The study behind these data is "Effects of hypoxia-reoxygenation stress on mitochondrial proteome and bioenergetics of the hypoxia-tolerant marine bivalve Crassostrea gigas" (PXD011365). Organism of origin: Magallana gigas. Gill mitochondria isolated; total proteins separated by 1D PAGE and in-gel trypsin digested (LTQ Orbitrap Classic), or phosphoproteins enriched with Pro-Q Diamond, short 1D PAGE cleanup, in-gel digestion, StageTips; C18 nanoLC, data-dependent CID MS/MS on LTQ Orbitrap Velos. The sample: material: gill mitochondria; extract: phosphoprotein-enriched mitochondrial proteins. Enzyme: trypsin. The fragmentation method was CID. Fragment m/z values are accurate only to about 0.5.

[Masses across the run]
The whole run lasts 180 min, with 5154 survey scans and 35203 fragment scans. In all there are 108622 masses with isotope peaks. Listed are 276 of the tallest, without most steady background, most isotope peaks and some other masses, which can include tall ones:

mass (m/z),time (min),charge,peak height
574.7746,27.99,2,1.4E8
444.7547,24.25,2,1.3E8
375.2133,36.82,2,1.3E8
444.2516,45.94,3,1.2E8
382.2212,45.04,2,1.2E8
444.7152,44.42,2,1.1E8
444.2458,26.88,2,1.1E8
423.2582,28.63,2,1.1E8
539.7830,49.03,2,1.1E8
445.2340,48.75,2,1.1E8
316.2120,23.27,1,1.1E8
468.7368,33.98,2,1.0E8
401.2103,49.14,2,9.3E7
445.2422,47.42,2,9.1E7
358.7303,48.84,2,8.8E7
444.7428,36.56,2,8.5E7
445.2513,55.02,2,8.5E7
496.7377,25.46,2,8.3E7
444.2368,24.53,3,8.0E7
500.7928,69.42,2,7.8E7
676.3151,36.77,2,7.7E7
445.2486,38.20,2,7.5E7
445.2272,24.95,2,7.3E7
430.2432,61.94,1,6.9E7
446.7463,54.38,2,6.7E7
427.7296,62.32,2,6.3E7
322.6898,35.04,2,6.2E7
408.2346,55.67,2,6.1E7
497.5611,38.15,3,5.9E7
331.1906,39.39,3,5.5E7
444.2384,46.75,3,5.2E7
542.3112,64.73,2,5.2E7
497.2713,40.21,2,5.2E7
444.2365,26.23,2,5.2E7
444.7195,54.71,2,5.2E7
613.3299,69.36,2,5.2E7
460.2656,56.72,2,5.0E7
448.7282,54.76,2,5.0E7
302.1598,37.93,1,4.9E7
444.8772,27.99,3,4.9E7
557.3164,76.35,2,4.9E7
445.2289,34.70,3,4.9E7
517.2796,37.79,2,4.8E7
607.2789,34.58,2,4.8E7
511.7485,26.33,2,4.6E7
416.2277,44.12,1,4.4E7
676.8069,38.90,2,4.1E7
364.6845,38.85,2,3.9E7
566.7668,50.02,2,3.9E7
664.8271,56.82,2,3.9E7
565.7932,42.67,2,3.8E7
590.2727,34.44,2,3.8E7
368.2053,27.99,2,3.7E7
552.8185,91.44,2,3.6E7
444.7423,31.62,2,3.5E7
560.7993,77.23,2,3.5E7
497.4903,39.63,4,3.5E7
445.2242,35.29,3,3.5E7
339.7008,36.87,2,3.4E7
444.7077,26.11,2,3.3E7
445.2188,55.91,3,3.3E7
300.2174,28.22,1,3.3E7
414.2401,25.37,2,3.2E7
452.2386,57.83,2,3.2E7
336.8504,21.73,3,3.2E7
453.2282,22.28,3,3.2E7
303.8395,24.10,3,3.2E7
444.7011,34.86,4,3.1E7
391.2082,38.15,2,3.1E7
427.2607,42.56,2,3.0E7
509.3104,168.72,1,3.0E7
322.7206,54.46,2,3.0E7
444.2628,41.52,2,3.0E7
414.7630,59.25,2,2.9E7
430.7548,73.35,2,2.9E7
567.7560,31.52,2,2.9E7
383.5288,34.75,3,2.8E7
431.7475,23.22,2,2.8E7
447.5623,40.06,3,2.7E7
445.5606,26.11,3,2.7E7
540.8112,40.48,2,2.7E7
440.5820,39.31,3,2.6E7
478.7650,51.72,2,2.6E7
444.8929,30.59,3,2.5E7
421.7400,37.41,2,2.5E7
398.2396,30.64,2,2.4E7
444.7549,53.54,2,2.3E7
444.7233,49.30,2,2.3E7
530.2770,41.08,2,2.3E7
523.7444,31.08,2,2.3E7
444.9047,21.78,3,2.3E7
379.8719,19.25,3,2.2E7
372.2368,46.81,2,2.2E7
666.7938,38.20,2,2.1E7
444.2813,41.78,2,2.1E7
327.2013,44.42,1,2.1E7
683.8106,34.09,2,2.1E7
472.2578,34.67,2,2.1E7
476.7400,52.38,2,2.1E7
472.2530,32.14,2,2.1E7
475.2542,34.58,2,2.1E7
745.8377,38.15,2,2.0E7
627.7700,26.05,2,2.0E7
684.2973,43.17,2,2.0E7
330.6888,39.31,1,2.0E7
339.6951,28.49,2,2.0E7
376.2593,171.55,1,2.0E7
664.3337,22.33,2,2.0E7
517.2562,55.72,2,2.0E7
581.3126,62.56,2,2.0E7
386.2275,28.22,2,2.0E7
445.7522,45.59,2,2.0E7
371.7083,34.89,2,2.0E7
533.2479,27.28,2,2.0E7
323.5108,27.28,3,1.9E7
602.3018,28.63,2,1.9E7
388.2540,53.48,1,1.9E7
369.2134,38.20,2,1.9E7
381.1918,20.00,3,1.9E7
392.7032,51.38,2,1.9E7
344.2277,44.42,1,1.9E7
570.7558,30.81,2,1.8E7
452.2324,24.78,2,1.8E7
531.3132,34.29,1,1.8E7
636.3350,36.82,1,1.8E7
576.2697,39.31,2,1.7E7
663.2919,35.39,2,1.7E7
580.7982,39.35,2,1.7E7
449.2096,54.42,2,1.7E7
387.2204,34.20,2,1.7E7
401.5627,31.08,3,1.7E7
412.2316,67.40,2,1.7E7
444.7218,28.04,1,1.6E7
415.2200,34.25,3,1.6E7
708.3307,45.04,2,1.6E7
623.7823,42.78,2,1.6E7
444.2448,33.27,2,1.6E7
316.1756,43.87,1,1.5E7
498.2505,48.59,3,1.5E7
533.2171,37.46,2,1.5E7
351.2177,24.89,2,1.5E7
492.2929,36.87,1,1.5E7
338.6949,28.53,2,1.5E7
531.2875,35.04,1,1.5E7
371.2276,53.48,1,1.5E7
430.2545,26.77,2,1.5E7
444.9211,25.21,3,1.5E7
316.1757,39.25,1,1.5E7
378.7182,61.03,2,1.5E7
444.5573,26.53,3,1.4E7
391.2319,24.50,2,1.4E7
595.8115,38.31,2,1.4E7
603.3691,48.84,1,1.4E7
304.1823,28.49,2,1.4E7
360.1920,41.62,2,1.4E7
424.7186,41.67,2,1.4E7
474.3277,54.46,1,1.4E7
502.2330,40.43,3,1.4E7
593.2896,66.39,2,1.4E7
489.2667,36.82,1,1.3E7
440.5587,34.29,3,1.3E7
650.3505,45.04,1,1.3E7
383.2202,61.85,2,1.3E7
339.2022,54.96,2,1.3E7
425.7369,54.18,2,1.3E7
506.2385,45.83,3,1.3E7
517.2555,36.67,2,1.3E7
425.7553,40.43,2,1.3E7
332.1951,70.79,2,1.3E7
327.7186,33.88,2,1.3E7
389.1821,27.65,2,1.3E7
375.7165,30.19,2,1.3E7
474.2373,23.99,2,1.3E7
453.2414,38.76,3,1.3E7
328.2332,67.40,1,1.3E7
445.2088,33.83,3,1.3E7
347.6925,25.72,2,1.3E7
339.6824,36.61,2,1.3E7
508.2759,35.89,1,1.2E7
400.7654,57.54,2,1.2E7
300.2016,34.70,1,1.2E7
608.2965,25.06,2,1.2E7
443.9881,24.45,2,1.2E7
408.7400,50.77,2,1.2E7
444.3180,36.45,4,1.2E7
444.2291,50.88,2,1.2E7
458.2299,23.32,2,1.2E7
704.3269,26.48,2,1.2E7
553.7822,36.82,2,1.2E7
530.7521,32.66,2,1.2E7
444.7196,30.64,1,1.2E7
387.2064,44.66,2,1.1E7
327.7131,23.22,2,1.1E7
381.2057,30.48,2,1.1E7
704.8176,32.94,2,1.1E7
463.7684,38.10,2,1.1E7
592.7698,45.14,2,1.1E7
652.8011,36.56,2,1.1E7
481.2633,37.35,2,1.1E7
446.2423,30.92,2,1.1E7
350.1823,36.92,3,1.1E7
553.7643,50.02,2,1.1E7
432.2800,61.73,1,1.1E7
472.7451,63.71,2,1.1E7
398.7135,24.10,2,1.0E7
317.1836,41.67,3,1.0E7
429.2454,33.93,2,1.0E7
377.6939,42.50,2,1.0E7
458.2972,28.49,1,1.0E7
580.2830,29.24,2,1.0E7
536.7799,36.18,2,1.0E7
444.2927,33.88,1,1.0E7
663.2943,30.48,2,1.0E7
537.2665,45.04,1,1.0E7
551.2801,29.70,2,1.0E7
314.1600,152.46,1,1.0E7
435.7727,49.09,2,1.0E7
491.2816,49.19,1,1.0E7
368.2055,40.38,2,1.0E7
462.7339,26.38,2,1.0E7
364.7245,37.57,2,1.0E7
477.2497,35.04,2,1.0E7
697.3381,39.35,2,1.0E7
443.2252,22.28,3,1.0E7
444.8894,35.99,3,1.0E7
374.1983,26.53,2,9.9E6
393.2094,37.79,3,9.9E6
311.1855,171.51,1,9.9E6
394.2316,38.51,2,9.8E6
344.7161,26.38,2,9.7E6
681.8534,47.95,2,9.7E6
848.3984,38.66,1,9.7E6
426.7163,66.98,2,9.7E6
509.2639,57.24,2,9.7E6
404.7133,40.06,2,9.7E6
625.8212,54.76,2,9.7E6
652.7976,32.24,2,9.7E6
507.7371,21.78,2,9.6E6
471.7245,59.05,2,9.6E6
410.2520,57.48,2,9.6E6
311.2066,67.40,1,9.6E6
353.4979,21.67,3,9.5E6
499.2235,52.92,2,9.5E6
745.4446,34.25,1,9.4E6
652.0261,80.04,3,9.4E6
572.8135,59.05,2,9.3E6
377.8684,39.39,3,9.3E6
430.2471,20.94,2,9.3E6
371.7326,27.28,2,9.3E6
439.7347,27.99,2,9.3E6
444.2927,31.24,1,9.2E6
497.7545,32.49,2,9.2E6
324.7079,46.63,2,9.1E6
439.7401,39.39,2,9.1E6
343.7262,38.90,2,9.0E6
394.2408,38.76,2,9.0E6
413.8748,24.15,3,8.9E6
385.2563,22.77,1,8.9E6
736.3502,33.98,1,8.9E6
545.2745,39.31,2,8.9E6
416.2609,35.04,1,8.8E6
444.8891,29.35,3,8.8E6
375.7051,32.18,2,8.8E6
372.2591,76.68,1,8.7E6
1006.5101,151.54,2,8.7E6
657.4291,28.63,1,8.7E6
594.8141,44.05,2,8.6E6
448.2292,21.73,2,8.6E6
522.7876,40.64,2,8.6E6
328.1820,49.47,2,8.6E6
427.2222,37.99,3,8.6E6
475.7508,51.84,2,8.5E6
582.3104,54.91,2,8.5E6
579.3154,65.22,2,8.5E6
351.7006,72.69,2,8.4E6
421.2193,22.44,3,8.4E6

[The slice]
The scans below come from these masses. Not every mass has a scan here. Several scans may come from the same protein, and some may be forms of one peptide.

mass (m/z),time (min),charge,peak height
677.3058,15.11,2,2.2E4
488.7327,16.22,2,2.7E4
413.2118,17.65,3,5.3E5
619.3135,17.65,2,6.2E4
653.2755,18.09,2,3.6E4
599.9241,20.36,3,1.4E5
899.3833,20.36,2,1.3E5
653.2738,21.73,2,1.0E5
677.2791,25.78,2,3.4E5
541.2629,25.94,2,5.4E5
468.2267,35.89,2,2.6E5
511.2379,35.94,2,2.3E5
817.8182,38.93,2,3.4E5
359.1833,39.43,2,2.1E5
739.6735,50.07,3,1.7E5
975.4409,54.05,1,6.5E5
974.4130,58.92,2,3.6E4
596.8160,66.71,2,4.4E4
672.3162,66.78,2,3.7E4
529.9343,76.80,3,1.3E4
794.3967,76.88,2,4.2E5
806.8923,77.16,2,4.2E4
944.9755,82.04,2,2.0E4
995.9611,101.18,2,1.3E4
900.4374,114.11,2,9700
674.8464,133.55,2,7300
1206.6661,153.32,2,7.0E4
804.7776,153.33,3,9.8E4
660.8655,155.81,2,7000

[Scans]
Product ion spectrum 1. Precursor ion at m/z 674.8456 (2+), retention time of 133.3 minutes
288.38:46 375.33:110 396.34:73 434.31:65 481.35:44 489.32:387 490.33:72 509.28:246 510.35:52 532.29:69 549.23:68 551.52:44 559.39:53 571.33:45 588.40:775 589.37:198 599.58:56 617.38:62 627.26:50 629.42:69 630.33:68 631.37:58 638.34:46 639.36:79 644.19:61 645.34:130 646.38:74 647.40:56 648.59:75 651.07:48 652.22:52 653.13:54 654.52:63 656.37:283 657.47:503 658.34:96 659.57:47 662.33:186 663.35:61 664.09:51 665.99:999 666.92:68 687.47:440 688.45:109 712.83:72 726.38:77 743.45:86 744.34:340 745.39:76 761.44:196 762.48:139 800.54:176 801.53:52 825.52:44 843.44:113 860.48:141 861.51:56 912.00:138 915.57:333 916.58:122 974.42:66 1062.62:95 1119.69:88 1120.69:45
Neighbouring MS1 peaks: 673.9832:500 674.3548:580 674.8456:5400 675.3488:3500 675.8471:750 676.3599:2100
Assignment: DNGFDLVVNSLR
Match confidence: near certain
Protein: Fibropellin-1 (A0A8W8JHD7, Magallana gigas)
Fragment assignments:
  288.38 y(2)
  375.33 y(3)
  434.31 b(4)
  489.32 y(4)
  490.33 y(4) 13C
  532.29 b(5)-NH3
  549.23 b(5)
  571.33 y(5)-NH3
  588.40 y(5)
  589.37 y(5) 13C
  617.38 y(11)(2+)
  645.34 b(6)-NH3
  662.33 b(6)
  663.35 b(6) 13C
  665.99 prec-H2O(2+)
  687.47 y(6)
  688.45 y(6) 13C
  743.45 b(7)-H2O
  744.34 b(7)-NH3
  745.39 b(7)-NH3 13C
  761.44 b(7)
  800.54 y(7)
  801.53 y(7) 13C
  843.44 b(8)-NH3
  860.48 b(8)
  861.51 b(8) 13C
  915.57 y(8)
  916.58 y(8) 13C
  974.42 b(9)
  1062.62 y(9)
  1119.69 y(10)
  1120.69 y(10) 13C

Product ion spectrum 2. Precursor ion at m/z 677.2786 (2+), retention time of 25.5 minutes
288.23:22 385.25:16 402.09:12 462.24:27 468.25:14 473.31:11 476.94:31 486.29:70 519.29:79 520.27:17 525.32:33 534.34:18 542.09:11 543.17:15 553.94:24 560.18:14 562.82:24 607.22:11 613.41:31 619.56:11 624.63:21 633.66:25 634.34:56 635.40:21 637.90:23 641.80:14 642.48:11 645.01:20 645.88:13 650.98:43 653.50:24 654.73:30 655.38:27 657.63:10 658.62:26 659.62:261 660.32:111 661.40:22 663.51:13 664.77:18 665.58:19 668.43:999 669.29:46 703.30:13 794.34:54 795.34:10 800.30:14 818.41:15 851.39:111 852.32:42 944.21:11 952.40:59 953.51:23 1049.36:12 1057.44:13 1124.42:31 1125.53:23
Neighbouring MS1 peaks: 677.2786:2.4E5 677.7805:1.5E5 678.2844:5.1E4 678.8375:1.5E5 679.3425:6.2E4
Assignment: QTGDTGC[Carbamidomethyl]DGC[Propionamide]LR
Match confidence: very likely
Protein: Fibropellin-1 (A0A8W8JHD7, Magallana gigas)
Fragment assignments:
  288.23 y(2)
  462.24 y(3)
  476.94 y(8)(2+)
  486.29 b(5)-NH3
  519.29 y(4)
  520.27 y(4) 13C
  562.82 y(10)(2+)
  613.41 y(11)(2+)
  634.34 y(5)
  635.40 y(5) 13C
  668.43 prec-H2O(2+)
  794.34 y(6)
  795.34 y(6) 13C
  851.39 y(7)
  852.32 y(7) 13C
  952.40 y(8)
  953.51 y(8) 13C
  1124.42 y(10)
  1125.53 y(10) 13C

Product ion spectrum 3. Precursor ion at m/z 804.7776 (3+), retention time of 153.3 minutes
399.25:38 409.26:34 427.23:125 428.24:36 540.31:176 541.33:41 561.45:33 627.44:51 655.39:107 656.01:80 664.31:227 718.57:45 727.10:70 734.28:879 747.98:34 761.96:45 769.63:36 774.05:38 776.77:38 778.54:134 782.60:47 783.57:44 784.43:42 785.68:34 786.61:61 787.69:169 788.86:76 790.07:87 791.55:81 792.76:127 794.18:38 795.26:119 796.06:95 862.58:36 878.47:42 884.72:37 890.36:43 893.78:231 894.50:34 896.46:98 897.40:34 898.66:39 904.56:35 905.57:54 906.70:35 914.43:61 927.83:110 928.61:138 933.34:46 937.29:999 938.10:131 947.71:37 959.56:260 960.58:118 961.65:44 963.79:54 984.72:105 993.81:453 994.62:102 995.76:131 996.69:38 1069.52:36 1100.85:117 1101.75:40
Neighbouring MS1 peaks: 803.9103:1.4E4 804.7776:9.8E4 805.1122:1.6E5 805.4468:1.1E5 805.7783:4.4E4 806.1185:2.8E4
Assignment: [Gln->pyro-Glu]-QTTIISPTSVDITIPTSLATLTR
Match confidence: very likely
Protein: Fibropellin-1 (A0A8W8JHD7, Magallana gigas)
Fragment assignments:
  409.26 b(4)-H2O
  427.23 b(4)
  428.24 b(4) 13C
  540.31 b(5)
  541.33 b(5) 13C
  561.45 y(5)
  627.44 b(6)
  862.58 y(8)
  893.78 y(17)(2+)
  894.50 b(9)-H2O
  937.29 y(18)(2+)
  959.56 y(9)
  960.58 y(9) 13C
  984.72 y(19)-H2O(2+)
  993.81 y(19)(2+)
  1100.85 y(21)(2+)

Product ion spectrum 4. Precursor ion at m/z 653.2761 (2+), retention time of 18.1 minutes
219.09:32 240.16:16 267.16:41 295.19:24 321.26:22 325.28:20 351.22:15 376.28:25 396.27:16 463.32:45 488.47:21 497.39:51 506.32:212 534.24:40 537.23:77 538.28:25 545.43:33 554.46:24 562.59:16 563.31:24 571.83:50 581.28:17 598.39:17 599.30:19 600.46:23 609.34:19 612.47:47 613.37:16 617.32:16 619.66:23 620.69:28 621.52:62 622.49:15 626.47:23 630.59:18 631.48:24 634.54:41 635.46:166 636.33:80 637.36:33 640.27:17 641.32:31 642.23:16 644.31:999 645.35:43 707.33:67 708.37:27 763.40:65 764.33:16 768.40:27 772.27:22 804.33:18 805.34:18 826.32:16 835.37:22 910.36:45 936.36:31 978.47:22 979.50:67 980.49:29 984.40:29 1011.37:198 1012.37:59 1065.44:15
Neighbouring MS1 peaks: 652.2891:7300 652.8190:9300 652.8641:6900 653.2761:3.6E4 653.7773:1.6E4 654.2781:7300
Assignment: YMTM[Oxidation]NDASTQK
Match confidence: near certain
Protein: Fibropellin-1 (A0A8W8JHD7, Magallana gigas)
Fragment assignments:
  267.16 a(2)
  295.19 b(2)
  376.28 y(3)
  463.32 y(4)
  506.32 y(9)(2+)
  534.24 y(5)
  571.83 y(10)(2+)
  644.31 prec-H2O(2+)
  763.40 y(7)
  764.33 y(7) 13C
  772.27 b(6)
  910.36 y(8)
  1011.37 y(9)
  1012.37 y(9) 13C

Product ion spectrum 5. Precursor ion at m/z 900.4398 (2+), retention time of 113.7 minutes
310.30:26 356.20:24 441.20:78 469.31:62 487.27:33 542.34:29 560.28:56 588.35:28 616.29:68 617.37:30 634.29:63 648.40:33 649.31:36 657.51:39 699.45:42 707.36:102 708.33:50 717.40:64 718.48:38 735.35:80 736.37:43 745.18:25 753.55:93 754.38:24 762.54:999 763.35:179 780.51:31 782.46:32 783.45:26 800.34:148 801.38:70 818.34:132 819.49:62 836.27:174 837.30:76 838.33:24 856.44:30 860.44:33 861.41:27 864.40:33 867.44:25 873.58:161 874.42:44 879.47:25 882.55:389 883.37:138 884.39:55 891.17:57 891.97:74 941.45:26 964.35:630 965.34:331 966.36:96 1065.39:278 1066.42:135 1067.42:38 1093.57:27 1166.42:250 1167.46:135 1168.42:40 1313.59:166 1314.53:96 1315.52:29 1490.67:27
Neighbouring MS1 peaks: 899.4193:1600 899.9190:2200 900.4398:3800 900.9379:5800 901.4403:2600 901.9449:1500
Assignment: EFPIFTTPC[Carbamidomethyl]PSNVYK
Match confidence: near certain
Protein: Fibropellin-1 (A0A8W8JHD7, Magallana gigas)
Fragment assignments:
  356.20 b(3)-H2O
  469.31 b(4)-H2O
  487.27 b(4)
  616.29 b(5)-H2O
  617.37 b(5)-H2O 13C
  634.29 b(5)
  707.36 y(6)
  708.33 y(6) 13C
  717.40 b(6)-H2O
  718.48 b(6)-H2O 13C
  735.35 b(6)
  736.37 b(6) 13C
  753.55 y(13)-H2O(2+)
  762.54 y(13)(2+)
  818.34 b(7)-H2O
  819.49 b(7)-H2O 13C
  836.27 b(7)
  837.30 b(7) 13C
  867.44 y(7)
  964.35 y(8)
  965.34 y(8) 13C
  1065.39 y(9)
  1066.42 y(9) 13C
  1093.57 b(9)
  1166.42 y(10)
  1167.46 y(10) 13C
  1313.59 y(11)
  1314.53 y(11) 13C
  1490.67 b(13)

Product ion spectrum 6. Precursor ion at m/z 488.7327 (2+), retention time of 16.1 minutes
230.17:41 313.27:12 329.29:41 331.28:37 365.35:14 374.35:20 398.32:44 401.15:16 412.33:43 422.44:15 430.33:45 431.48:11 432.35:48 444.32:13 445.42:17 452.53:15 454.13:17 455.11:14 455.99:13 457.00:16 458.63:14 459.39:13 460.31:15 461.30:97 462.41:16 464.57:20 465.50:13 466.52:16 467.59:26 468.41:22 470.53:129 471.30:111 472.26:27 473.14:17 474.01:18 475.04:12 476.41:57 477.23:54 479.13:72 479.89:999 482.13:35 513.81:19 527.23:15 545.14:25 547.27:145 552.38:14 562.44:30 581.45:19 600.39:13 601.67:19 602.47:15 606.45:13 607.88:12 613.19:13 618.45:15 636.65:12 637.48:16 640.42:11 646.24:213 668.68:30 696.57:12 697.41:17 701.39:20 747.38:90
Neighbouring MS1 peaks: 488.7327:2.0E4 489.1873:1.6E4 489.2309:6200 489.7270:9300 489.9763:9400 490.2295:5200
Assignment: DNTVDPTSK
Match confidence: near certain
Protein: Fibropellin-1 (A0A8W8JHD7, Magallana gigas)
Fragment assignments:
  230.17 b(2)
  331.28 b(3)
  374.35 y(7)(2+)
  412.33 b(4)-H2O
  430.33 b(4)
  431.48 b(4) 13C
  432.35 y(4)
  479.89 prec-H2O(2+)
  545.14 b(5)
  547.27 y(5)
  646.24 y(6)
  747.38 y(7)

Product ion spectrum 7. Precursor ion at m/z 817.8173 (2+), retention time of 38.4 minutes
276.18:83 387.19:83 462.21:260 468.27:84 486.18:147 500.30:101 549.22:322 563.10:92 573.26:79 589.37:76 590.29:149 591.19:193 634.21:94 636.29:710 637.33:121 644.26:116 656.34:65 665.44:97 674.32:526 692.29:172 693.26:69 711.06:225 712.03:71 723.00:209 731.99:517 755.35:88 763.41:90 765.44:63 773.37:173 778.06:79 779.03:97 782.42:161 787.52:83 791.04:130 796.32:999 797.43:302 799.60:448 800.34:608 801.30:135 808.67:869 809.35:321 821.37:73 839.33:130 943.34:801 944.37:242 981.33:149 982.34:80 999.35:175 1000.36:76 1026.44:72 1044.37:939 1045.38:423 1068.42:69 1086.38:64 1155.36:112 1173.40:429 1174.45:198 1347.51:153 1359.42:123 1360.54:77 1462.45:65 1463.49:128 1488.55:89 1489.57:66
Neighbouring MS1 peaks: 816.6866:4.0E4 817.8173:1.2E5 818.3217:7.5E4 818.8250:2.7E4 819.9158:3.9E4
Assignment: ATDC[Propionamide]ETFC[Carbamidomethyl]SSGEEK
Match confidence: likely
Protein: Fibropellin-1 (A0A8W8JHD7, Magallana gigas), if the peptide is right
Fragment assignments:
  276.18 y(2)
  387.19 y(3)-H2O
  462.21 y(4) or b(4)
  549.22 y(5)
  573.26 b(5)-H2O
  591.19 b(5)
  636.29 y(6)
  637.33 y(6) 13C
  665.44 y(11)-H2O(2+)
  674.32 y(11)(2+) or b(6)-H2O
  692.29 b(6)
  693.26 b(6) 13C
  723.00 y(12)-H2O(2+)
  731.99 y(12)(2+)
  773.37 y(13)-H2O(2+)
  782.42 y(13)(2+)
  796.32 y(7)
  797.43 y(7) 13C
  808.67 prec-H2O(2+)
  821.37 b(7)-H2O
  839.33 b(7)
  943.34 y(8)
  944.37 y(8) 13C
  981.33 b(8)-H2O
  982.34 b(8)-H2O 13C
  999.35 b(8)
  1000.36 b(8) 13C
  1026.44 y(9)-H2O
  1044.37 y(9)
  1045.38 y(9) 13C
  1068.42 b(9)-H2O
  1086.38 b(9)
  1155.36 b(10)-H2O
  1173.40 y(10) or b(10)
  1347.51 y(11)
  1359.42 b(12)
  1360.54 b(12) 13C
  1462.45 y(12)
  1488.55 b(13)
  1489.57 b(13) 13C

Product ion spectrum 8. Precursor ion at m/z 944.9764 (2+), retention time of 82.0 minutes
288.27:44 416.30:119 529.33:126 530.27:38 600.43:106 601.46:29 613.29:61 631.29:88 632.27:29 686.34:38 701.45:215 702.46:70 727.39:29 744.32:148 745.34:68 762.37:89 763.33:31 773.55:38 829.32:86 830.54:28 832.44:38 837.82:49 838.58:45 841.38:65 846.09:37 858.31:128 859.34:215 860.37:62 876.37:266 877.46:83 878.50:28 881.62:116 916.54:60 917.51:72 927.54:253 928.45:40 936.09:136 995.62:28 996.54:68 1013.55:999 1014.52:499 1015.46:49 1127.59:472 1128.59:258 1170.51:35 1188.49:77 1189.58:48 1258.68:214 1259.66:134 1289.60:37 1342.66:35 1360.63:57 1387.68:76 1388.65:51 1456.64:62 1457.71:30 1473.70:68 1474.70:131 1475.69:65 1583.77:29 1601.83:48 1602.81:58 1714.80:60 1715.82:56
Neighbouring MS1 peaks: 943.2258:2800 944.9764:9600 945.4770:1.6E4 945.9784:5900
Assignment: LTEASEMNPSQTALQLR
Match confidence: near certain
Protein: Fibropellin-1 (A0A8W8JHD7, Magallana gigas)
Fragment assignments:
  288.27 y(2)
  416.30 y(3)
  529.33 y(4)
  530.27 y(4) 13C
  600.43 y(5)
  601.46 y(5) 13C
  613.29 b(6)-H2O
  631.29 b(6)
  632.27 b(6) 13C
  701.45 y(6)
  702.46 y(6) 13C
  744.32 b(7)-H2O
  762.37 b(7)
  763.33 b(7) 13C
  773.55 y(14)(2+)
  837.82 y(15)(2+)
  858.31 b(8)-H2O
  859.34 b(8)-NH3
  860.37 b(8)-NH3 13C
  876.37 b(8)
  877.46 b(8) 13C
  916.54 y(8)
  936.09 prec-H2O(2+)
  995.62 y(9)-H2O
  996.54 y(9)-NH3
  1013.55 y(9)
  1014.52 y(9) 13C
  1127.59 y(10)
  1128.59 y(10) 13C
  1170.51 b(11)-H2O
  1188.49 b(11)
  1189.58 b(11) 13C
  1258.68 y(11)
  1259.66 y(11) 13C
  1289.60 b(12)
  1342.66 b(13)-H2O
  1360.63 b(13)
  1387.68 y(12)
  1388.65 y(12) 13C
  1473.70 b(14)
  1474.70 y(13)
  1475.69 y(13) 13C
  1583.77 b(15)-H2O
  1601.83 b(15)
  1602.81 b(15) 13C
  1714.80 b(16)
  1715.82 b(16) 13C

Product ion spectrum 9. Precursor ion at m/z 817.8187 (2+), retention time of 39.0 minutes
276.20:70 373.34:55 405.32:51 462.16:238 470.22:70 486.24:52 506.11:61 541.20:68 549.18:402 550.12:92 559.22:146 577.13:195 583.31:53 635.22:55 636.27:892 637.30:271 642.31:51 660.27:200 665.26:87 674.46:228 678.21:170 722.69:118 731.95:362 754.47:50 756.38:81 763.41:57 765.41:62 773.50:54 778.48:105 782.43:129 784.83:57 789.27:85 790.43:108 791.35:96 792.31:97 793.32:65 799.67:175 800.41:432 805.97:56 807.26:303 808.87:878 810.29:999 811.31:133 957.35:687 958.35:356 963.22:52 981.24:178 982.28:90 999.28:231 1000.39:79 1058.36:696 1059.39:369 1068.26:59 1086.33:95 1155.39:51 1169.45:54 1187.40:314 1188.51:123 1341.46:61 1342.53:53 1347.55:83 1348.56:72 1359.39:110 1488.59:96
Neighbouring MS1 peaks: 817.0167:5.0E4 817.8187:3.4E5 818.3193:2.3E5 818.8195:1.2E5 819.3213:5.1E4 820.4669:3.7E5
Assignment: ATDC[Carbamidomethyl]ETFC[Propionamide]SSGEEK
Match confidence: very likely
Protein: Fibropellin-1 (A0A8W8JHD7, Magallana gigas)
Fragment assignments:
  276.20 y(2)
  462.16 y(4)
  470.22 y(8)-H2O(2+)
  549.18 y(5)
  550.12 y(5) 13C
  559.22 b(5)-H2O
  577.13 b(5)
  636.27 y(6)
  637.30 y(6) 13C
  660.27 b(6)-H2O
  665.26 y(11)-H2O(2+)
  674.46 y(11)(2+)
  678.21 b(6)
  722.69 y(12)-H2O(2+)
  731.95 y(12)(2+)
  782.43 y(13)(2+)
  792.31 y(7)-H2O
  807.26 b(7)-H2O
  808.87 prec-H2O(2+)
  810.29 y(7)
  811.31 y(7) 13C
  957.35 y(8)
  958.35 y(8) 13C
  981.24 b(8)-H2O
  982.28 b(8)-H2O 13C
  999.28 b(8)
  1000.39 b(8) 13C
  1058.36 y(9)
  1059.39 y(9) 13C
  1068.26 b(9)-H2O
  1086.33 b(9)
  1155.39 b(10)-H2O
  1169.45 y(10)-H2O
  1187.40 y(10)
  1188.51 y(10) 13C
  1341.46 b(12)-H2O
  1342.53 b(12)-H2O 13C
  1347.55 y(11)
  1348.56 y(11) 13C
  1359.39 b(12)
  1488.59 b(13)

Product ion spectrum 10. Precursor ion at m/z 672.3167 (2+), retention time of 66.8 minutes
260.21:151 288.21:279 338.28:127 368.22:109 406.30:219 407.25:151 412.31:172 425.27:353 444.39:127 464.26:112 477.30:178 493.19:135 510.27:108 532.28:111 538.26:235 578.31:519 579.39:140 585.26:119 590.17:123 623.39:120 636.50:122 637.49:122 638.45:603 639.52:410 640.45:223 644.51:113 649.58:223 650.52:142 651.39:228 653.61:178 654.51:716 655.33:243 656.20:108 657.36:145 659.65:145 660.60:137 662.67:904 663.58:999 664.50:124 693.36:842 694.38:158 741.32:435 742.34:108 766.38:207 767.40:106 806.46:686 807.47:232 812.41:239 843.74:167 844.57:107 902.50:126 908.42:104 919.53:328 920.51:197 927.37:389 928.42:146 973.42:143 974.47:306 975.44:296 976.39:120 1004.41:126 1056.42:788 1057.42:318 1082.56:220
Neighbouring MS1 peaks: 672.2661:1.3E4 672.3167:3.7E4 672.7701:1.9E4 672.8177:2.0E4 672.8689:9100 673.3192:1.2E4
Assignment: C[Carbamidomethyl]TYLLDTASSGR
Match confidence: near certain
Protein: a variant or close relative of Fibropellin-1 (A0A8W8JHD7, Magallana gigas)
Fragment assignments:
  406.30 y(4)
  425.27 b(3)
  477.30 y(5)
  510.27 a(4)
  538.26 b(4)
  578.31 y(6)
  579.39 y(6) 13C
  623.39 a(5)
  651.39 b(5)
  663.58 prec-H2O(2+)
  693.36 y(7)
  694.38 y(7) 13C
  766.38 b(6)
  767.40 b(6) 13C
  806.46 y(8)
  807.47 y(8) 13C
  902.50 y(9)-NH3
  919.53 y(9)
  920.51 y(9) 13C
  1082.56 y(10)

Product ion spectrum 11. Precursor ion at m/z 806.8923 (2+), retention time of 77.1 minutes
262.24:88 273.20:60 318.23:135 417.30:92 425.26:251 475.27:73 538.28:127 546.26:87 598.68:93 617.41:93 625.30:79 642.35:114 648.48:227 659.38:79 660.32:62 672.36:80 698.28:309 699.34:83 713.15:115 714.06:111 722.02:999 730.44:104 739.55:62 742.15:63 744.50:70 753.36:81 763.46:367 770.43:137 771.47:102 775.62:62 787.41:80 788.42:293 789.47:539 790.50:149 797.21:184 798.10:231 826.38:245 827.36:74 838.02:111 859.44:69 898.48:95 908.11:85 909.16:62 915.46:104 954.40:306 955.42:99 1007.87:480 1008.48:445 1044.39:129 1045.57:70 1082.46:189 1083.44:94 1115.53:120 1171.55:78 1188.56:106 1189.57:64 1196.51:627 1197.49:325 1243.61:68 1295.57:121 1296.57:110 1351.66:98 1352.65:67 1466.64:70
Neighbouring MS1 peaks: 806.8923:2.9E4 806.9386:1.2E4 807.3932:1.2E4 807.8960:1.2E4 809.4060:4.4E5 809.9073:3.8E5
Assignment: GIFVNQQQC[Carbamidomethyl]LYDK
Match confidence: near certain
Protein: Fibropellin-1 (A0A8W8JHD7, Magallana gigas)
Fragment assignments:
  262.24 y(2)
  318.23 b(3)
  417.30 b(4)
  425.26 y(3)
  538.28 y(4)
  598.68 y(9)(2+)
  642.35 b(6)-NH3
  648.48 y(10)(2+)
  659.38 b(6)
  698.28 y(5)
  699.34 y(5) 13C
  722.02 y(11)(2+)
  770.43 b(7)-NH3
  787.41 b(7)
  798.10 prec-H2O(2+)
  826.38 y(6)
  827.36 y(6) 13C
  898.48 b(8)-NH3
  915.46 b(8)
  954.40 y(7)
  955.42 y(7) 13C
  1082.46 y(8)
  1083.44 y(8) 13C
  1171.55 b(10)-NH3
  1188.56 b(10)
  1189.57 b(10) 13C
  1196.51 y(9)
  1197.49 y(9) 13C
  1295.57 y(10)
  1296.57 y(10) 13C
  1351.66 b(11)
  1352.65 b(11) 13C
  1466.64 b(12)

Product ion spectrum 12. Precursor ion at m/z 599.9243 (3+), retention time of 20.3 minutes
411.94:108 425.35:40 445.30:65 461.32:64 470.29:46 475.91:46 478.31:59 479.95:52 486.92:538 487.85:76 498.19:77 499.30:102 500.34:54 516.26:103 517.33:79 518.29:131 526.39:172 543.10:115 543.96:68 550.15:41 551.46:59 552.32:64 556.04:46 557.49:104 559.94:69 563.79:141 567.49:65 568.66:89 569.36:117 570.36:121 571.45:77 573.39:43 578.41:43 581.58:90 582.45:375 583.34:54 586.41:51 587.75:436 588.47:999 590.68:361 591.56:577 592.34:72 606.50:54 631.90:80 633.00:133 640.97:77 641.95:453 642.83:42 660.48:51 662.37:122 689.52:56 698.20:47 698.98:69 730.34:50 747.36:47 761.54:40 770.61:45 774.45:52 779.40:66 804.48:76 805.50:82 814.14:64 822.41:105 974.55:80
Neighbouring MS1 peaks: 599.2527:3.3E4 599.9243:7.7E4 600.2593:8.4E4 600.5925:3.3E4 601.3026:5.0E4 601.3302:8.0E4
Assignment: GNSGSLAC[Carbamidomethyl]TQC[Carbamidomethyl]GSGGTQR
Match confidence: near certain
Protein: Fibropellin-1 (A0A8W8JHD7, Magallana gigas)
Fragment assignments:
  411.94 y(8)(2+)
  461.32 y(4)
  499.30 b(6)-NH3
  516.26 b(6)
  518.29 y(5)
  526.39 y(10)(2+)
  568.66 b(11)(2+)
  570.36 b(7)-NH3
  588.47 b(12)-H2O(2+)
  631.90 b(13)-H2O(2+)
  633.00 y(12)-H2O(2+)
  641.95 y(12)(2+)
  662.37 y(7)
  730.34 b(8)-NH3
  747.36 b(8)
  822.41 y(8)

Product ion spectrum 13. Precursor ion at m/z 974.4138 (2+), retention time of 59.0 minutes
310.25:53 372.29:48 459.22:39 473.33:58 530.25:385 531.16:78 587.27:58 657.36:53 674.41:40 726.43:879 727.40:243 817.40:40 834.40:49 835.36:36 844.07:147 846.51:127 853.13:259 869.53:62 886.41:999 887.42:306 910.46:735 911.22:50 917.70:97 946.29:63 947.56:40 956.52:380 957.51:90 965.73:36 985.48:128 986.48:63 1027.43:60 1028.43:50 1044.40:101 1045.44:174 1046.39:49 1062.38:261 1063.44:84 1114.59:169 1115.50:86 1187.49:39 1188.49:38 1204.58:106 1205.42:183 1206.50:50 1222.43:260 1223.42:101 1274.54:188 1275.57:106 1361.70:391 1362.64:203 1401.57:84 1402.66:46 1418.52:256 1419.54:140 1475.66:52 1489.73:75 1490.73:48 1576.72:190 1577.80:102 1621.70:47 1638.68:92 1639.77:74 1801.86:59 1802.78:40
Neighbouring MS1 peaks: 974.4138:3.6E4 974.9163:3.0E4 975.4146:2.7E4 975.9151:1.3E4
Assignment: NEQSQSC[Carbamidomethyl]EVC[Carbamidomethyl]PVGYYK
Match confidence: near certain
Protein: Fibropellin-1 (A0A8W8JHD7, Magallana gigas)
Fragment assignments:
  310.25 y(2)
  372.29 b(3)
  459.22 b(4)
  473.33 y(3)
  530.25 y(4)
  531.16 y(4) 13C
  587.27 b(5)
  657.36 b(6)-NH3
  674.41 b(6)
  726.43 y(6)
  727.40 y(6) 13C
  817.40 b(7)-NH3
  834.40 b(7)
  844.07 y(14)-H2O(2+)
  853.13 y(14)(2+)
  869.53 y(7)-NH3
  886.41 y(7)
  887.42 y(7) 13C
  917.70 y(15)(2+)
  946.29 b(8)-NH3
  985.48 y(8)
  986.48 y(8) 13C
  1044.40 b(9)-H2O
  1045.44 b(9)-NH3
  1046.39 b(9)-NH3 13C
  1062.38 b(9)
  1063.44 b(9) 13C
  1114.59 y(9)
  1115.50 y(9) 13C
  1205.42 b(10)-NH3
  1206.50 b(10)-NH3 13C
  1222.43 b(10)
  1223.42 b(10) 13C
  1274.54 y(10)
  1275.57 y(10) 13C
  1361.70 y(11)
  1362.64 y(11) 13C
  1401.57 b(12)-NH3
  1402.66 b(12)-NH3 13C
  1418.52 b(12)
  1419.54 b(12) 13C
  1475.66 b(13)
  1489.73 y(12)
  1490.73 y(12) 13C
  1576.72 y(13)
  1577.80 y(13) 13C
  1621.70 b(14)-NH3
  1638.68 b(14)
  1639.77 b(14) 13C
  1801.86 b(15)
  1802.78 b(15) 13C

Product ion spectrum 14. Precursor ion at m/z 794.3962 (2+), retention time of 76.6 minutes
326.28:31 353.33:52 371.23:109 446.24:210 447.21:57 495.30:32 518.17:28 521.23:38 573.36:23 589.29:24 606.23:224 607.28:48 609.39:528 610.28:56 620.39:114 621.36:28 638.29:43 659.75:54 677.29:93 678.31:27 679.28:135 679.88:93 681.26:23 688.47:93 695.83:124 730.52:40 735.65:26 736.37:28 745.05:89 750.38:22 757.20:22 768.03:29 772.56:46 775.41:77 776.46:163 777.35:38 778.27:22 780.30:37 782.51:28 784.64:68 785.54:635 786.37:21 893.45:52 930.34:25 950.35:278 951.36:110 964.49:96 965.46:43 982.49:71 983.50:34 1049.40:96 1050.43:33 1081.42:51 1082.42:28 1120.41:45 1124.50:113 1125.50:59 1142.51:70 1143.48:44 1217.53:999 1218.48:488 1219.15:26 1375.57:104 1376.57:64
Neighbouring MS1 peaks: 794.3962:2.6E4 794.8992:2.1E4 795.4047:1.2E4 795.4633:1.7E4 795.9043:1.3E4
Assignment: VLGTPAVC[Propionamide]VAC[Carbamidomethyl]PSDK
Match confidence: very likely
Protein: Fibropellin-1 (A0A8W8JHD7, Magallana gigas)
Fragment assignments:
  353.33 b(4)-H2O
  371.23 b(4)
  446.24 y(4)
  447.21 y(4) 13C
  521.23 b(6)-H2O
  589.29 y(5)-NH3
  606.23 y(5)
  607.28 y(5) 13C
  609.39 y(11)(2+)
  620.39 b(7)-H2O
  621.36 b(7)-H2O 13C
  638.29 b(7)
  659.75 y(12)(2+)
  677.29 y(6)
  678.31 y(6) 13C
  679.28 y(13)-H2O(2+)
  688.47 y(13)(2+)
  745.05 y(14)(2+)
  776.46 y(7)
  777.35 y(7) 13C
  785.54 prec-H2O(2+)
  893.45 b(9)-H2O
  950.35 y(8)
  951.36 y(8) 13C
  964.49 b(10)-H2O
  965.46 b(10)-H2O 13C
  982.49 b(10)
  983.50 b(10) 13C
  1049.40 y(9)
  1050.43 y(9) 13C
  1120.41 y(10)
  1124.50 b(11)-H2O
  1125.50 b(11)-H2O 13C
  1142.51 b(11)
  1143.48 b(11) 13C
  1217.53 y(11)
  1218.48 y(11) 13C
  1375.57 y(13)
  1376.57 y(13) 13C

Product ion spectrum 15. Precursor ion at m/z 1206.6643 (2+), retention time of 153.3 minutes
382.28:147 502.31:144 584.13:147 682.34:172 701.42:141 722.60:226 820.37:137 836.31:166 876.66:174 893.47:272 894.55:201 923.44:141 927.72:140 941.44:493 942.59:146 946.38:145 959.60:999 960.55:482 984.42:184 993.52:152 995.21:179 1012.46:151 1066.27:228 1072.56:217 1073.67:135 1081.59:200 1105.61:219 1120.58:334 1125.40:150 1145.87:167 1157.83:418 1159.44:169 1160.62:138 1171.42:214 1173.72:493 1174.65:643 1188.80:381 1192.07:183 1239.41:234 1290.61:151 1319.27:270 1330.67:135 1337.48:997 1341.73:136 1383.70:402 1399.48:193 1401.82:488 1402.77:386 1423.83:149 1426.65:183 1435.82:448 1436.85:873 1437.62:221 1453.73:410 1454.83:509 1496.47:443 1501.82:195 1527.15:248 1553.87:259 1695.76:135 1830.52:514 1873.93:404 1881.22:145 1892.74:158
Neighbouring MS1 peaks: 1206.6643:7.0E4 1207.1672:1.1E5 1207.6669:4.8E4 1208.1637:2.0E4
Assignment: [Gln->pyro-Glu]-QTTIISPTSVDITIPTSLATLTR
Match confidence: very likely
Protein: Fibropellin-1 (A0A8W8JHD7, Magallana gigas)
Fragment assignments:
  701.42 y(13)(2+)
  893.47 y(17)(2+)
  959.60 y(9)
  960.55 y(9) 13C
  993.52 b(10)-H2O
  1072.56 y(10)
  1073.67 y(10) 13C
  1173.72 y(11)
  1401.82 y(13)
  1402.77 y(13) 13C
  1435.82 b(14)-H2O
  1453.73 b(14)

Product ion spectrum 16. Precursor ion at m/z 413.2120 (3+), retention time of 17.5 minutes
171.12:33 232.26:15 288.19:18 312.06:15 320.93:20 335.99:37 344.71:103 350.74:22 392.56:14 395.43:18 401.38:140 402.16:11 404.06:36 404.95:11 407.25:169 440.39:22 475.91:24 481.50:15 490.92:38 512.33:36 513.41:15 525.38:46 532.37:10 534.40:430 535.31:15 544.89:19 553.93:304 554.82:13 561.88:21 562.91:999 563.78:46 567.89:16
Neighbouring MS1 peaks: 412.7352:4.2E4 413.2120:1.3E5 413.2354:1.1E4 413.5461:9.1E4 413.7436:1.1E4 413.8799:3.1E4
Assignment: IGSTSISEC[Carbamidomethyl]KR
Match confidence: near certain
Protein: a variant or close relative of Fibropellin-1 (A0A8W8JHD7, Magallana gigas)
Fragment assignments:
  171.12 b(2)
  407.25 prec-H2O(3+)
  440.39 y(7)(2+)
  490.92 y(8)(2+)
  525.38 y(9)-H2O(2+)
  534.40 y(9)(2+)
  553.93 y(10)-H2O(2+)
  562.91 y(10)(2+)

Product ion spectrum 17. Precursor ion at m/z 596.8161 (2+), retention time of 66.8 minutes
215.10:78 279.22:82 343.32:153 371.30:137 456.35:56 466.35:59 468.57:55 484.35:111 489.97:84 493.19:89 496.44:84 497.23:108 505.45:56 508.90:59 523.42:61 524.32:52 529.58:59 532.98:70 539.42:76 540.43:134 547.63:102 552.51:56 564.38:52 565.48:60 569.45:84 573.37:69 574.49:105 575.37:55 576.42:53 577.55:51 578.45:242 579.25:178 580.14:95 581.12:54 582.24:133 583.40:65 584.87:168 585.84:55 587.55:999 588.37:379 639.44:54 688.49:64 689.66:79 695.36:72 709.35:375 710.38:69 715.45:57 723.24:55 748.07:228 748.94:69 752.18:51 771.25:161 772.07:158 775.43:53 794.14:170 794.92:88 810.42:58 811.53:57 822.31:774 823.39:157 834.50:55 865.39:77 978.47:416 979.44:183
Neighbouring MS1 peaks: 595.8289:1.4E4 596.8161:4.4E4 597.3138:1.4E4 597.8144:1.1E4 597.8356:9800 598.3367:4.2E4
Assignment: LTGVLDTSQMK
Match confidence: near certain
Protein: Heparanase (CGI_10001843, K1Q170, Magallana gigas)
Fragment assignments:
  215.10 b(2)
  343.32 a(4)
  371.30 b(4)
  456.35 a(5)
  466.35 b(5)-H2O
  484.35 b(5)
  489.97 y(9)(2+)
  493.19 y(4)
  540.43 y(10)(2+)
  587.55 prec-H2O(2+)
  709.35 y(6)
  710.38 y(6) 13C
  822.31 y(7)
  823.39 y(7) 13C
  978.47 y(9)
  979.44 y(9) 13C

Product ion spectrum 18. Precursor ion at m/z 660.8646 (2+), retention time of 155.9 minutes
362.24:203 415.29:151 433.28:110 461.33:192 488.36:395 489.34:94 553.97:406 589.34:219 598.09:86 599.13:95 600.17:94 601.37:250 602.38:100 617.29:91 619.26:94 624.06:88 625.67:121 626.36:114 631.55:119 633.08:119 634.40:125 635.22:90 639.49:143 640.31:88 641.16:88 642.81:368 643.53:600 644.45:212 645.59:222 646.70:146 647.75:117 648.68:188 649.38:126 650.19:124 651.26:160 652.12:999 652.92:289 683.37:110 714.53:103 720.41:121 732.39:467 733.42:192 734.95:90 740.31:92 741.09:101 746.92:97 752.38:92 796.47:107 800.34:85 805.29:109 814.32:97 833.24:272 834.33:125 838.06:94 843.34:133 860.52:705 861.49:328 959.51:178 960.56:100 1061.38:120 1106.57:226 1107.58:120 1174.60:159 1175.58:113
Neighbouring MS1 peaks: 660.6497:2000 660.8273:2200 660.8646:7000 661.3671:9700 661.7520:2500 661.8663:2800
Assignment: VDFVQMLDILK
Match confidence: near certain
Protein: NDUFAF4-like protein (A0A8W8J0J2, Magallana gigas)
Fragment assignments:
  362.24 b(3)
  433.28 a(4)
  461.33 b(4)
  488.36 y(4)
  489.34 y(4) 13C
  553.97 y(9)(2+)
  589.34 b(5)
  601.37 y(5)
  602.38 y(5) 13C
  652.12 prec-H2O(2+)
  720.41 b(6)
  732.39 y(6)
  733.42 y(6) 13C
  860.52 y(7)
  861.49 y(7) 13C
  959.51 y(8)
  960.56 y(8) 13C
  1106.57 y(9)
  1107.58 y(9) 13C
  1174.60 b(10)
  1175.58 b(10) 13C

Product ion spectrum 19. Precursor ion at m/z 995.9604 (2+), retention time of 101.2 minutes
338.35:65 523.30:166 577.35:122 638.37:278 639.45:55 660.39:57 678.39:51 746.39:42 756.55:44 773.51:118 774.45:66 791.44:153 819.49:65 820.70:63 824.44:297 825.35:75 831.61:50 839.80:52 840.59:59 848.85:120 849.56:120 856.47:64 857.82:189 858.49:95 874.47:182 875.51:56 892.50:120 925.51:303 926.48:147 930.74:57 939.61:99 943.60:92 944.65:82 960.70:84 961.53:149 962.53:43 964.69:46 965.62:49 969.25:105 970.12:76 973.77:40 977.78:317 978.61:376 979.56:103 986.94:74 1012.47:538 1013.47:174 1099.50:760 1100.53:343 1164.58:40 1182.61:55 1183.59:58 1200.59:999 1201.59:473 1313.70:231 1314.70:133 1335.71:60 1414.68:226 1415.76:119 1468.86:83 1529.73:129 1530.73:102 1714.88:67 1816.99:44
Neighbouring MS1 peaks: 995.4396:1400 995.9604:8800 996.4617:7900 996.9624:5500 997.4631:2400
Assignment: LYGQDTLTSSTWDNAYR
Match confidence: near certain
Protein: Fibropellin-1 (A0A8W8JHD7, Magallana gigas)
Fragment assignments:
  338.35 y(2)
  523.30 y(4)
  577.35 b(5)
  638.37 y(5)
  639.45 y(5) 13C
  660.39 b(6)-H2O
  678.39 b(6)
  756.55 y(13)-H2O(2+)
  773.51 b(7)-H2O
  791.44 b(7)
  824.44 y(6)
  825.35 y(6) 13C
  857.82 y(15)(2+)
  874.47 b(8)-H2O
  892.50 b(8)
  925.51 y(7)
  926.48 y(7) 13C
  939.61 y(16)(2+)
  961.53 b(9)-H2O
  979.56 b(9)
  986.94 prec-H2O(2+)
  1012.47 y(8)
  1013.47 y(8) 13C
  1099.50 y(9)
  1100.53 y(9) 13C
  1182.61 y(10)-H2O
  1183.59 y(10)-NH3
  1200.59 y(10)
  1201.59 y(10) 13C
  1313.70 y(11)
  1314.70 y(11) 13C
  1335.71 b(12)-H2O
  1414.68 y(12)
  1415.76 y(12) 13C
  1468.86 b(13)
  1529.73 y(13)
  1530.73 y(13) 13C
  1714.88 y(15)
  1816.99 b(16)

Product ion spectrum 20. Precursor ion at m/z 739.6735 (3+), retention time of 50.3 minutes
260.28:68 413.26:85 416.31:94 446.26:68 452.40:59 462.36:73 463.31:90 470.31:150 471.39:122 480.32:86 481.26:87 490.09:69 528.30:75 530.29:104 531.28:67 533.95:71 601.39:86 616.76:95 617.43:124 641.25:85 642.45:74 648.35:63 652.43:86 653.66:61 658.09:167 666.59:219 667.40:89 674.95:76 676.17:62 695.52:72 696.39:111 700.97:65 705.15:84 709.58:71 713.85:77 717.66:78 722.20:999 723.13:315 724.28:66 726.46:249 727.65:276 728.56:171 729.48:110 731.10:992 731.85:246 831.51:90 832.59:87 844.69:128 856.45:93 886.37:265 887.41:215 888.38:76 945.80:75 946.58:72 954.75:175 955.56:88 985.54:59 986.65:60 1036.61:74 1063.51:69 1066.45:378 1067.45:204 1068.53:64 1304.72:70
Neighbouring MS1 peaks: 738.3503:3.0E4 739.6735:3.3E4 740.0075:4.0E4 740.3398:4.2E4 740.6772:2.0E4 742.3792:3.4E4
Relative to scan 13, this peptide measures about 269.19 Da heavier. Shared peaks include that scan's y(4), y(6), y(7) and y(8). Shifted by that mass: that scan's b(3) to 641.25 (b(5) here), b(5) to 856.45 (b(7) here).
Assignment: IRNEQSQSC[Carbamidomethyl]EVC[Carbamidomethyl]PVGYYK
Match confidence: very likely
Protein: Fibropellin-1 (A0A8W8JHD7, Magallana gigas)
Fragment assignments:
  530.29 y(4)
  616.76 b(10)(2+)
  641.25 b(5)
  666.59 b(11)(2+)
  726.46 y(6)
  844.69 b(14)(2+)
  856.45 b(7)
  886.37 y(7)
  954.75 b(16)(2+)
  985.54 y(8)

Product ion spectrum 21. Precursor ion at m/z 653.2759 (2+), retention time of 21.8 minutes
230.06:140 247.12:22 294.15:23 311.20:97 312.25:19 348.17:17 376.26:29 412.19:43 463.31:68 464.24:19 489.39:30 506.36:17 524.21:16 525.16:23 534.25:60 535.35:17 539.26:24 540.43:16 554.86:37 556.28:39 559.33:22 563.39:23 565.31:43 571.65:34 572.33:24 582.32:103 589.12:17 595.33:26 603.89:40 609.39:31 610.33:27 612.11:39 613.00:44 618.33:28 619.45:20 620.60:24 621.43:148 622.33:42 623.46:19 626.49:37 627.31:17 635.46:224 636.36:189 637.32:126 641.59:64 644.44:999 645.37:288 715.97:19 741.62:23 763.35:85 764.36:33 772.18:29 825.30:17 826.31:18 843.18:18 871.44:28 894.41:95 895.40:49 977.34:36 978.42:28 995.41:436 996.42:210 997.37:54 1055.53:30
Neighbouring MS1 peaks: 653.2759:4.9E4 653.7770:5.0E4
Same precursor as scan 4, but 4 min later. A modification may sit on another residue here, which would move the fragments between the two sites. Shared peaks include scan 4's b(6), y(3), y(4), y(5) and y(7).
Assignment: YM[Oxidation]TMNDASTQK
Match confidence: near certain
Protein: Fibropellin-1 (A0A8W8JHD7, Magallana gigas)
Fragment assignments:
  311.20 b(2)
  376.26 y(3)
  412.19 b(3)
  463.31 y(4)
  464.24 y(4) 13C
  525.16 b(4)-H2O
  534.25 y(5)
  535.35 y(5) 13C
  644.44 prec-H2O(2+)
  763.35 y(7)
  764.36 y(7) 13C
  772.18 b(6)
  825.30 b(7)-H2O
  826.31 b(7)-NH3
  894.41 y(8)
  895.40 y(8) 13C
  995.41 y(9)
  996.42 y(9) 13C

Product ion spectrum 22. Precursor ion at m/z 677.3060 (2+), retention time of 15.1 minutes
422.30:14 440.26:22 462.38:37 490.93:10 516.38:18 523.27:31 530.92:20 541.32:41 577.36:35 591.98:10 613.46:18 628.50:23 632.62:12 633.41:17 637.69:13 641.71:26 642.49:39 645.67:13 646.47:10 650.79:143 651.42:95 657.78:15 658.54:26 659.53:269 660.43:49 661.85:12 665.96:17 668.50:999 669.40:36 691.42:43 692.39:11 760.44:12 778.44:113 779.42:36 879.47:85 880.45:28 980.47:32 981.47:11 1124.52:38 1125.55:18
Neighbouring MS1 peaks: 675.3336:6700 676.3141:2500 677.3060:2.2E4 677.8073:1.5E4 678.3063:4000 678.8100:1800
Assignment: QTGSTTSNDC[Propionamide]IR
Match confidence: likely
Protein: a variant or close relative of Fibropellin-1 (A0A8W8JHD7, Magallana gigas), if the peptide is right
Fragment assignments:
  440.26 y(7)(2+)
  462.38 y(3)
  577.36 y(4)
  668.50 prec-H2O(2+)
  691.42 y(5)
  692.39 y(5) 13C
  778.44 y(6)
  779.42 y(6) 13C
  879.47 y(7)
  880.45 y(7) 13C
  980.47 y(8)
  981.47 y(8) 13C
  1124.52 y(10)
  1125.55 y(10) 13C

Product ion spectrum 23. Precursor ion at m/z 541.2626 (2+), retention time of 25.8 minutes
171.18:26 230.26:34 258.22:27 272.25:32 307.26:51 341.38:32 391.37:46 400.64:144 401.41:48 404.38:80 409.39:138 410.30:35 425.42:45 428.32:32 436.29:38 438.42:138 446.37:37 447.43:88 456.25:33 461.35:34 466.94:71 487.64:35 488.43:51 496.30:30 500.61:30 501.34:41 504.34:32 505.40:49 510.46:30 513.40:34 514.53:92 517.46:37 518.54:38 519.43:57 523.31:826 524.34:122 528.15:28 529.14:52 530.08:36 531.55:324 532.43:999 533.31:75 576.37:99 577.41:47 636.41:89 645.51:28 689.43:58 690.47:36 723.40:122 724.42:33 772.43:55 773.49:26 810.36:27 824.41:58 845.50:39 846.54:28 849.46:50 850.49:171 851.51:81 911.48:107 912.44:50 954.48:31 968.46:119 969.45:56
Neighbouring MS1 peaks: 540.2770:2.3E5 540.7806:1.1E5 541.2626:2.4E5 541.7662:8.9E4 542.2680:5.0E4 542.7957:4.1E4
Assignment: IGSTSISEC[Carbamidomethyl]K
Match confidence: near certain
Protein: a variant or close relative of Fibropellin-1 (A0A8W8JHD7, Magallana gigas)
Fragment assignments:
  171.18 b(2)
  230.26 a(3)
  258.22 b(3)
  307.26 y(2)
  428.32 b(5)-H2O
  436.29 y(3)
  446.37 b(5)
  447.43 y(8)-H2O(2+)
  456.25 y(8)(2+)
  523.31 y(4)
  524.34 y(4) 13C
  532.43 prec-H2O(2+)
  636.41 y(5)
  723.40 y(6)
  724.42 y(6) 13C
  824.41 y(7)
  911.48 y(8)
  912.44 y(8) 13C
  968.46 y(9)
  969.45 y(9) 13C

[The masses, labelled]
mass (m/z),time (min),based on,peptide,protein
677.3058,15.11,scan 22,QTGSTTSNDC[Propionamide]IR (uncertain),"a variant or close relative of Fibropellin-1 (A0A8W8JHD7), if the peptide is right"
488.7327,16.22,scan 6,DNTVDPTSK,Fibropellin-1 (A0A8W8JHD7)
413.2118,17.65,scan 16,IGSTSISEC[Carbamidomethyl]KR,a variant or close relative of Fibropellin-1 (A0A8W8JHD7)
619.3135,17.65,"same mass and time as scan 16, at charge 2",IGSTSISEC[Carbamidomethyl]KR,a variant or close relative of Fibropellin-1 (A0A8W8JHD7)
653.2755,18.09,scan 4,YMTM[Oxidation]NDASTQK,Fibropellin-1 (A0A8W8JHD7)
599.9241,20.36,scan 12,GNSGSLAC[Carbamidomethyl]TQC[Carbamidomethyl]GSGGTQR,Fibropellin-1 (A0A8W8JHD7)
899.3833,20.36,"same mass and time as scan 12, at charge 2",GNSGSLAC[Carbamidomethyl]TQC[Carbamidomethyl]GSGGTQR,Fibropellin-1 (A0A8W8JHD7)
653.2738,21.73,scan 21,YM[Oxidation]TMNDASTQK,Fibropellin-1 (A0A8W8JHD7)
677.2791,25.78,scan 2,QTGDTGC[Carbamidomethyl]DGC[Propionamide]LR,Fibropellin-1 (A0A8W8JHD7)
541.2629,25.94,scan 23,IGSTSISEC[Carbamidomethyl]K,a variant or close relative of Fibropellin-1 (A0A8W8JHD7)
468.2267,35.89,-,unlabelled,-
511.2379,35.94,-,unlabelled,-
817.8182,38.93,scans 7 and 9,ATDC[Carbamidomethyl]ETFC[Propionamide]SSGEEK,Fibropellin-1 (A0A8W8JHD7)
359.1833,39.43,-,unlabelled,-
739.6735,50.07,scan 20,IRNEQSQSC[Carbamidomethyl]EVC[Carbamidomethyl]PVGYYK,Fibropellin-1 (A0A8W8JHD7)
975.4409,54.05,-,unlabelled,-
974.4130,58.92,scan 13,NEQSQSC[Carbamidomethyl]EVC[Carbamidomethyl]PVGYYK,Fibropellin-1 (A0A8W8JHD7)
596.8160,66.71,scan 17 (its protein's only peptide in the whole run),LTGVLDTSQMK,Heparanase (K1Q170) (rests on one peptide)
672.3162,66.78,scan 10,C[Carbamidomethyl]TYLLDTASSGR,a variant or close relative of Fibropellin-1 (A0A8W8JHD7)
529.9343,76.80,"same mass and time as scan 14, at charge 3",VLGTPAVC[Propionamide]VAC[Carbamidomethyl]PSDK,Fibropellin-1 (A0A8W8JHD7)
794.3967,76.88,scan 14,VLGTPAVC[Propionamide]VAC[Carbamidomethyl]PSDK,Fibropellin-1 (A0A8W8JHD7)
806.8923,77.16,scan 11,GIFVNQQQC[Carbamidomethyl]LYDK,Fibropellin-1 (A0A8W8JHD7)
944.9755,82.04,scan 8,LTEASEMNPSQTALQLR,Fibropellin-1 (A0A8W8JHD7)
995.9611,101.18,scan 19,LYGQDTLTSSTWDNAYR,Fibropellin-1 (A0A8W8JHD7)
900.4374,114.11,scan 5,EFPIFTTPC[Carbamidomethyl]PSNVYK,Fibropellin-1 (A0A8W8JHD7)
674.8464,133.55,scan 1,DNGFDLVVNSLR,Fibropellin-1 (A0A8W8JHD7)
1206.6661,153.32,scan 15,[Gln->pyro-Glu]-QTTIISPTSVDITIPTSLATLTR,Fibropellin-1 (A0A8W8JHD7)
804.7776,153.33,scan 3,[Gln->pyro-Glu]-QTTIISPTSVDITIPTSLATLTR,Fibropellin-1 (A0A8W8JHD7)
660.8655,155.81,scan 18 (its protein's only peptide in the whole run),VDFVQMLDILK,NDUFAF4-like protein (A0A8W8J0J2) (rests on one peptide)

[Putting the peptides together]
- Scans 1, 2, 3, 4, 5, 6, 8, 9, 10, 11, 12, 13, 14, 15, 16, 19, 20, 21 and 23: 17 peptides of Fibropellin-1 (A0A8W8JHD7, Magallana gigas) or of its close relatives. Scans 7 and 22 may belong here too.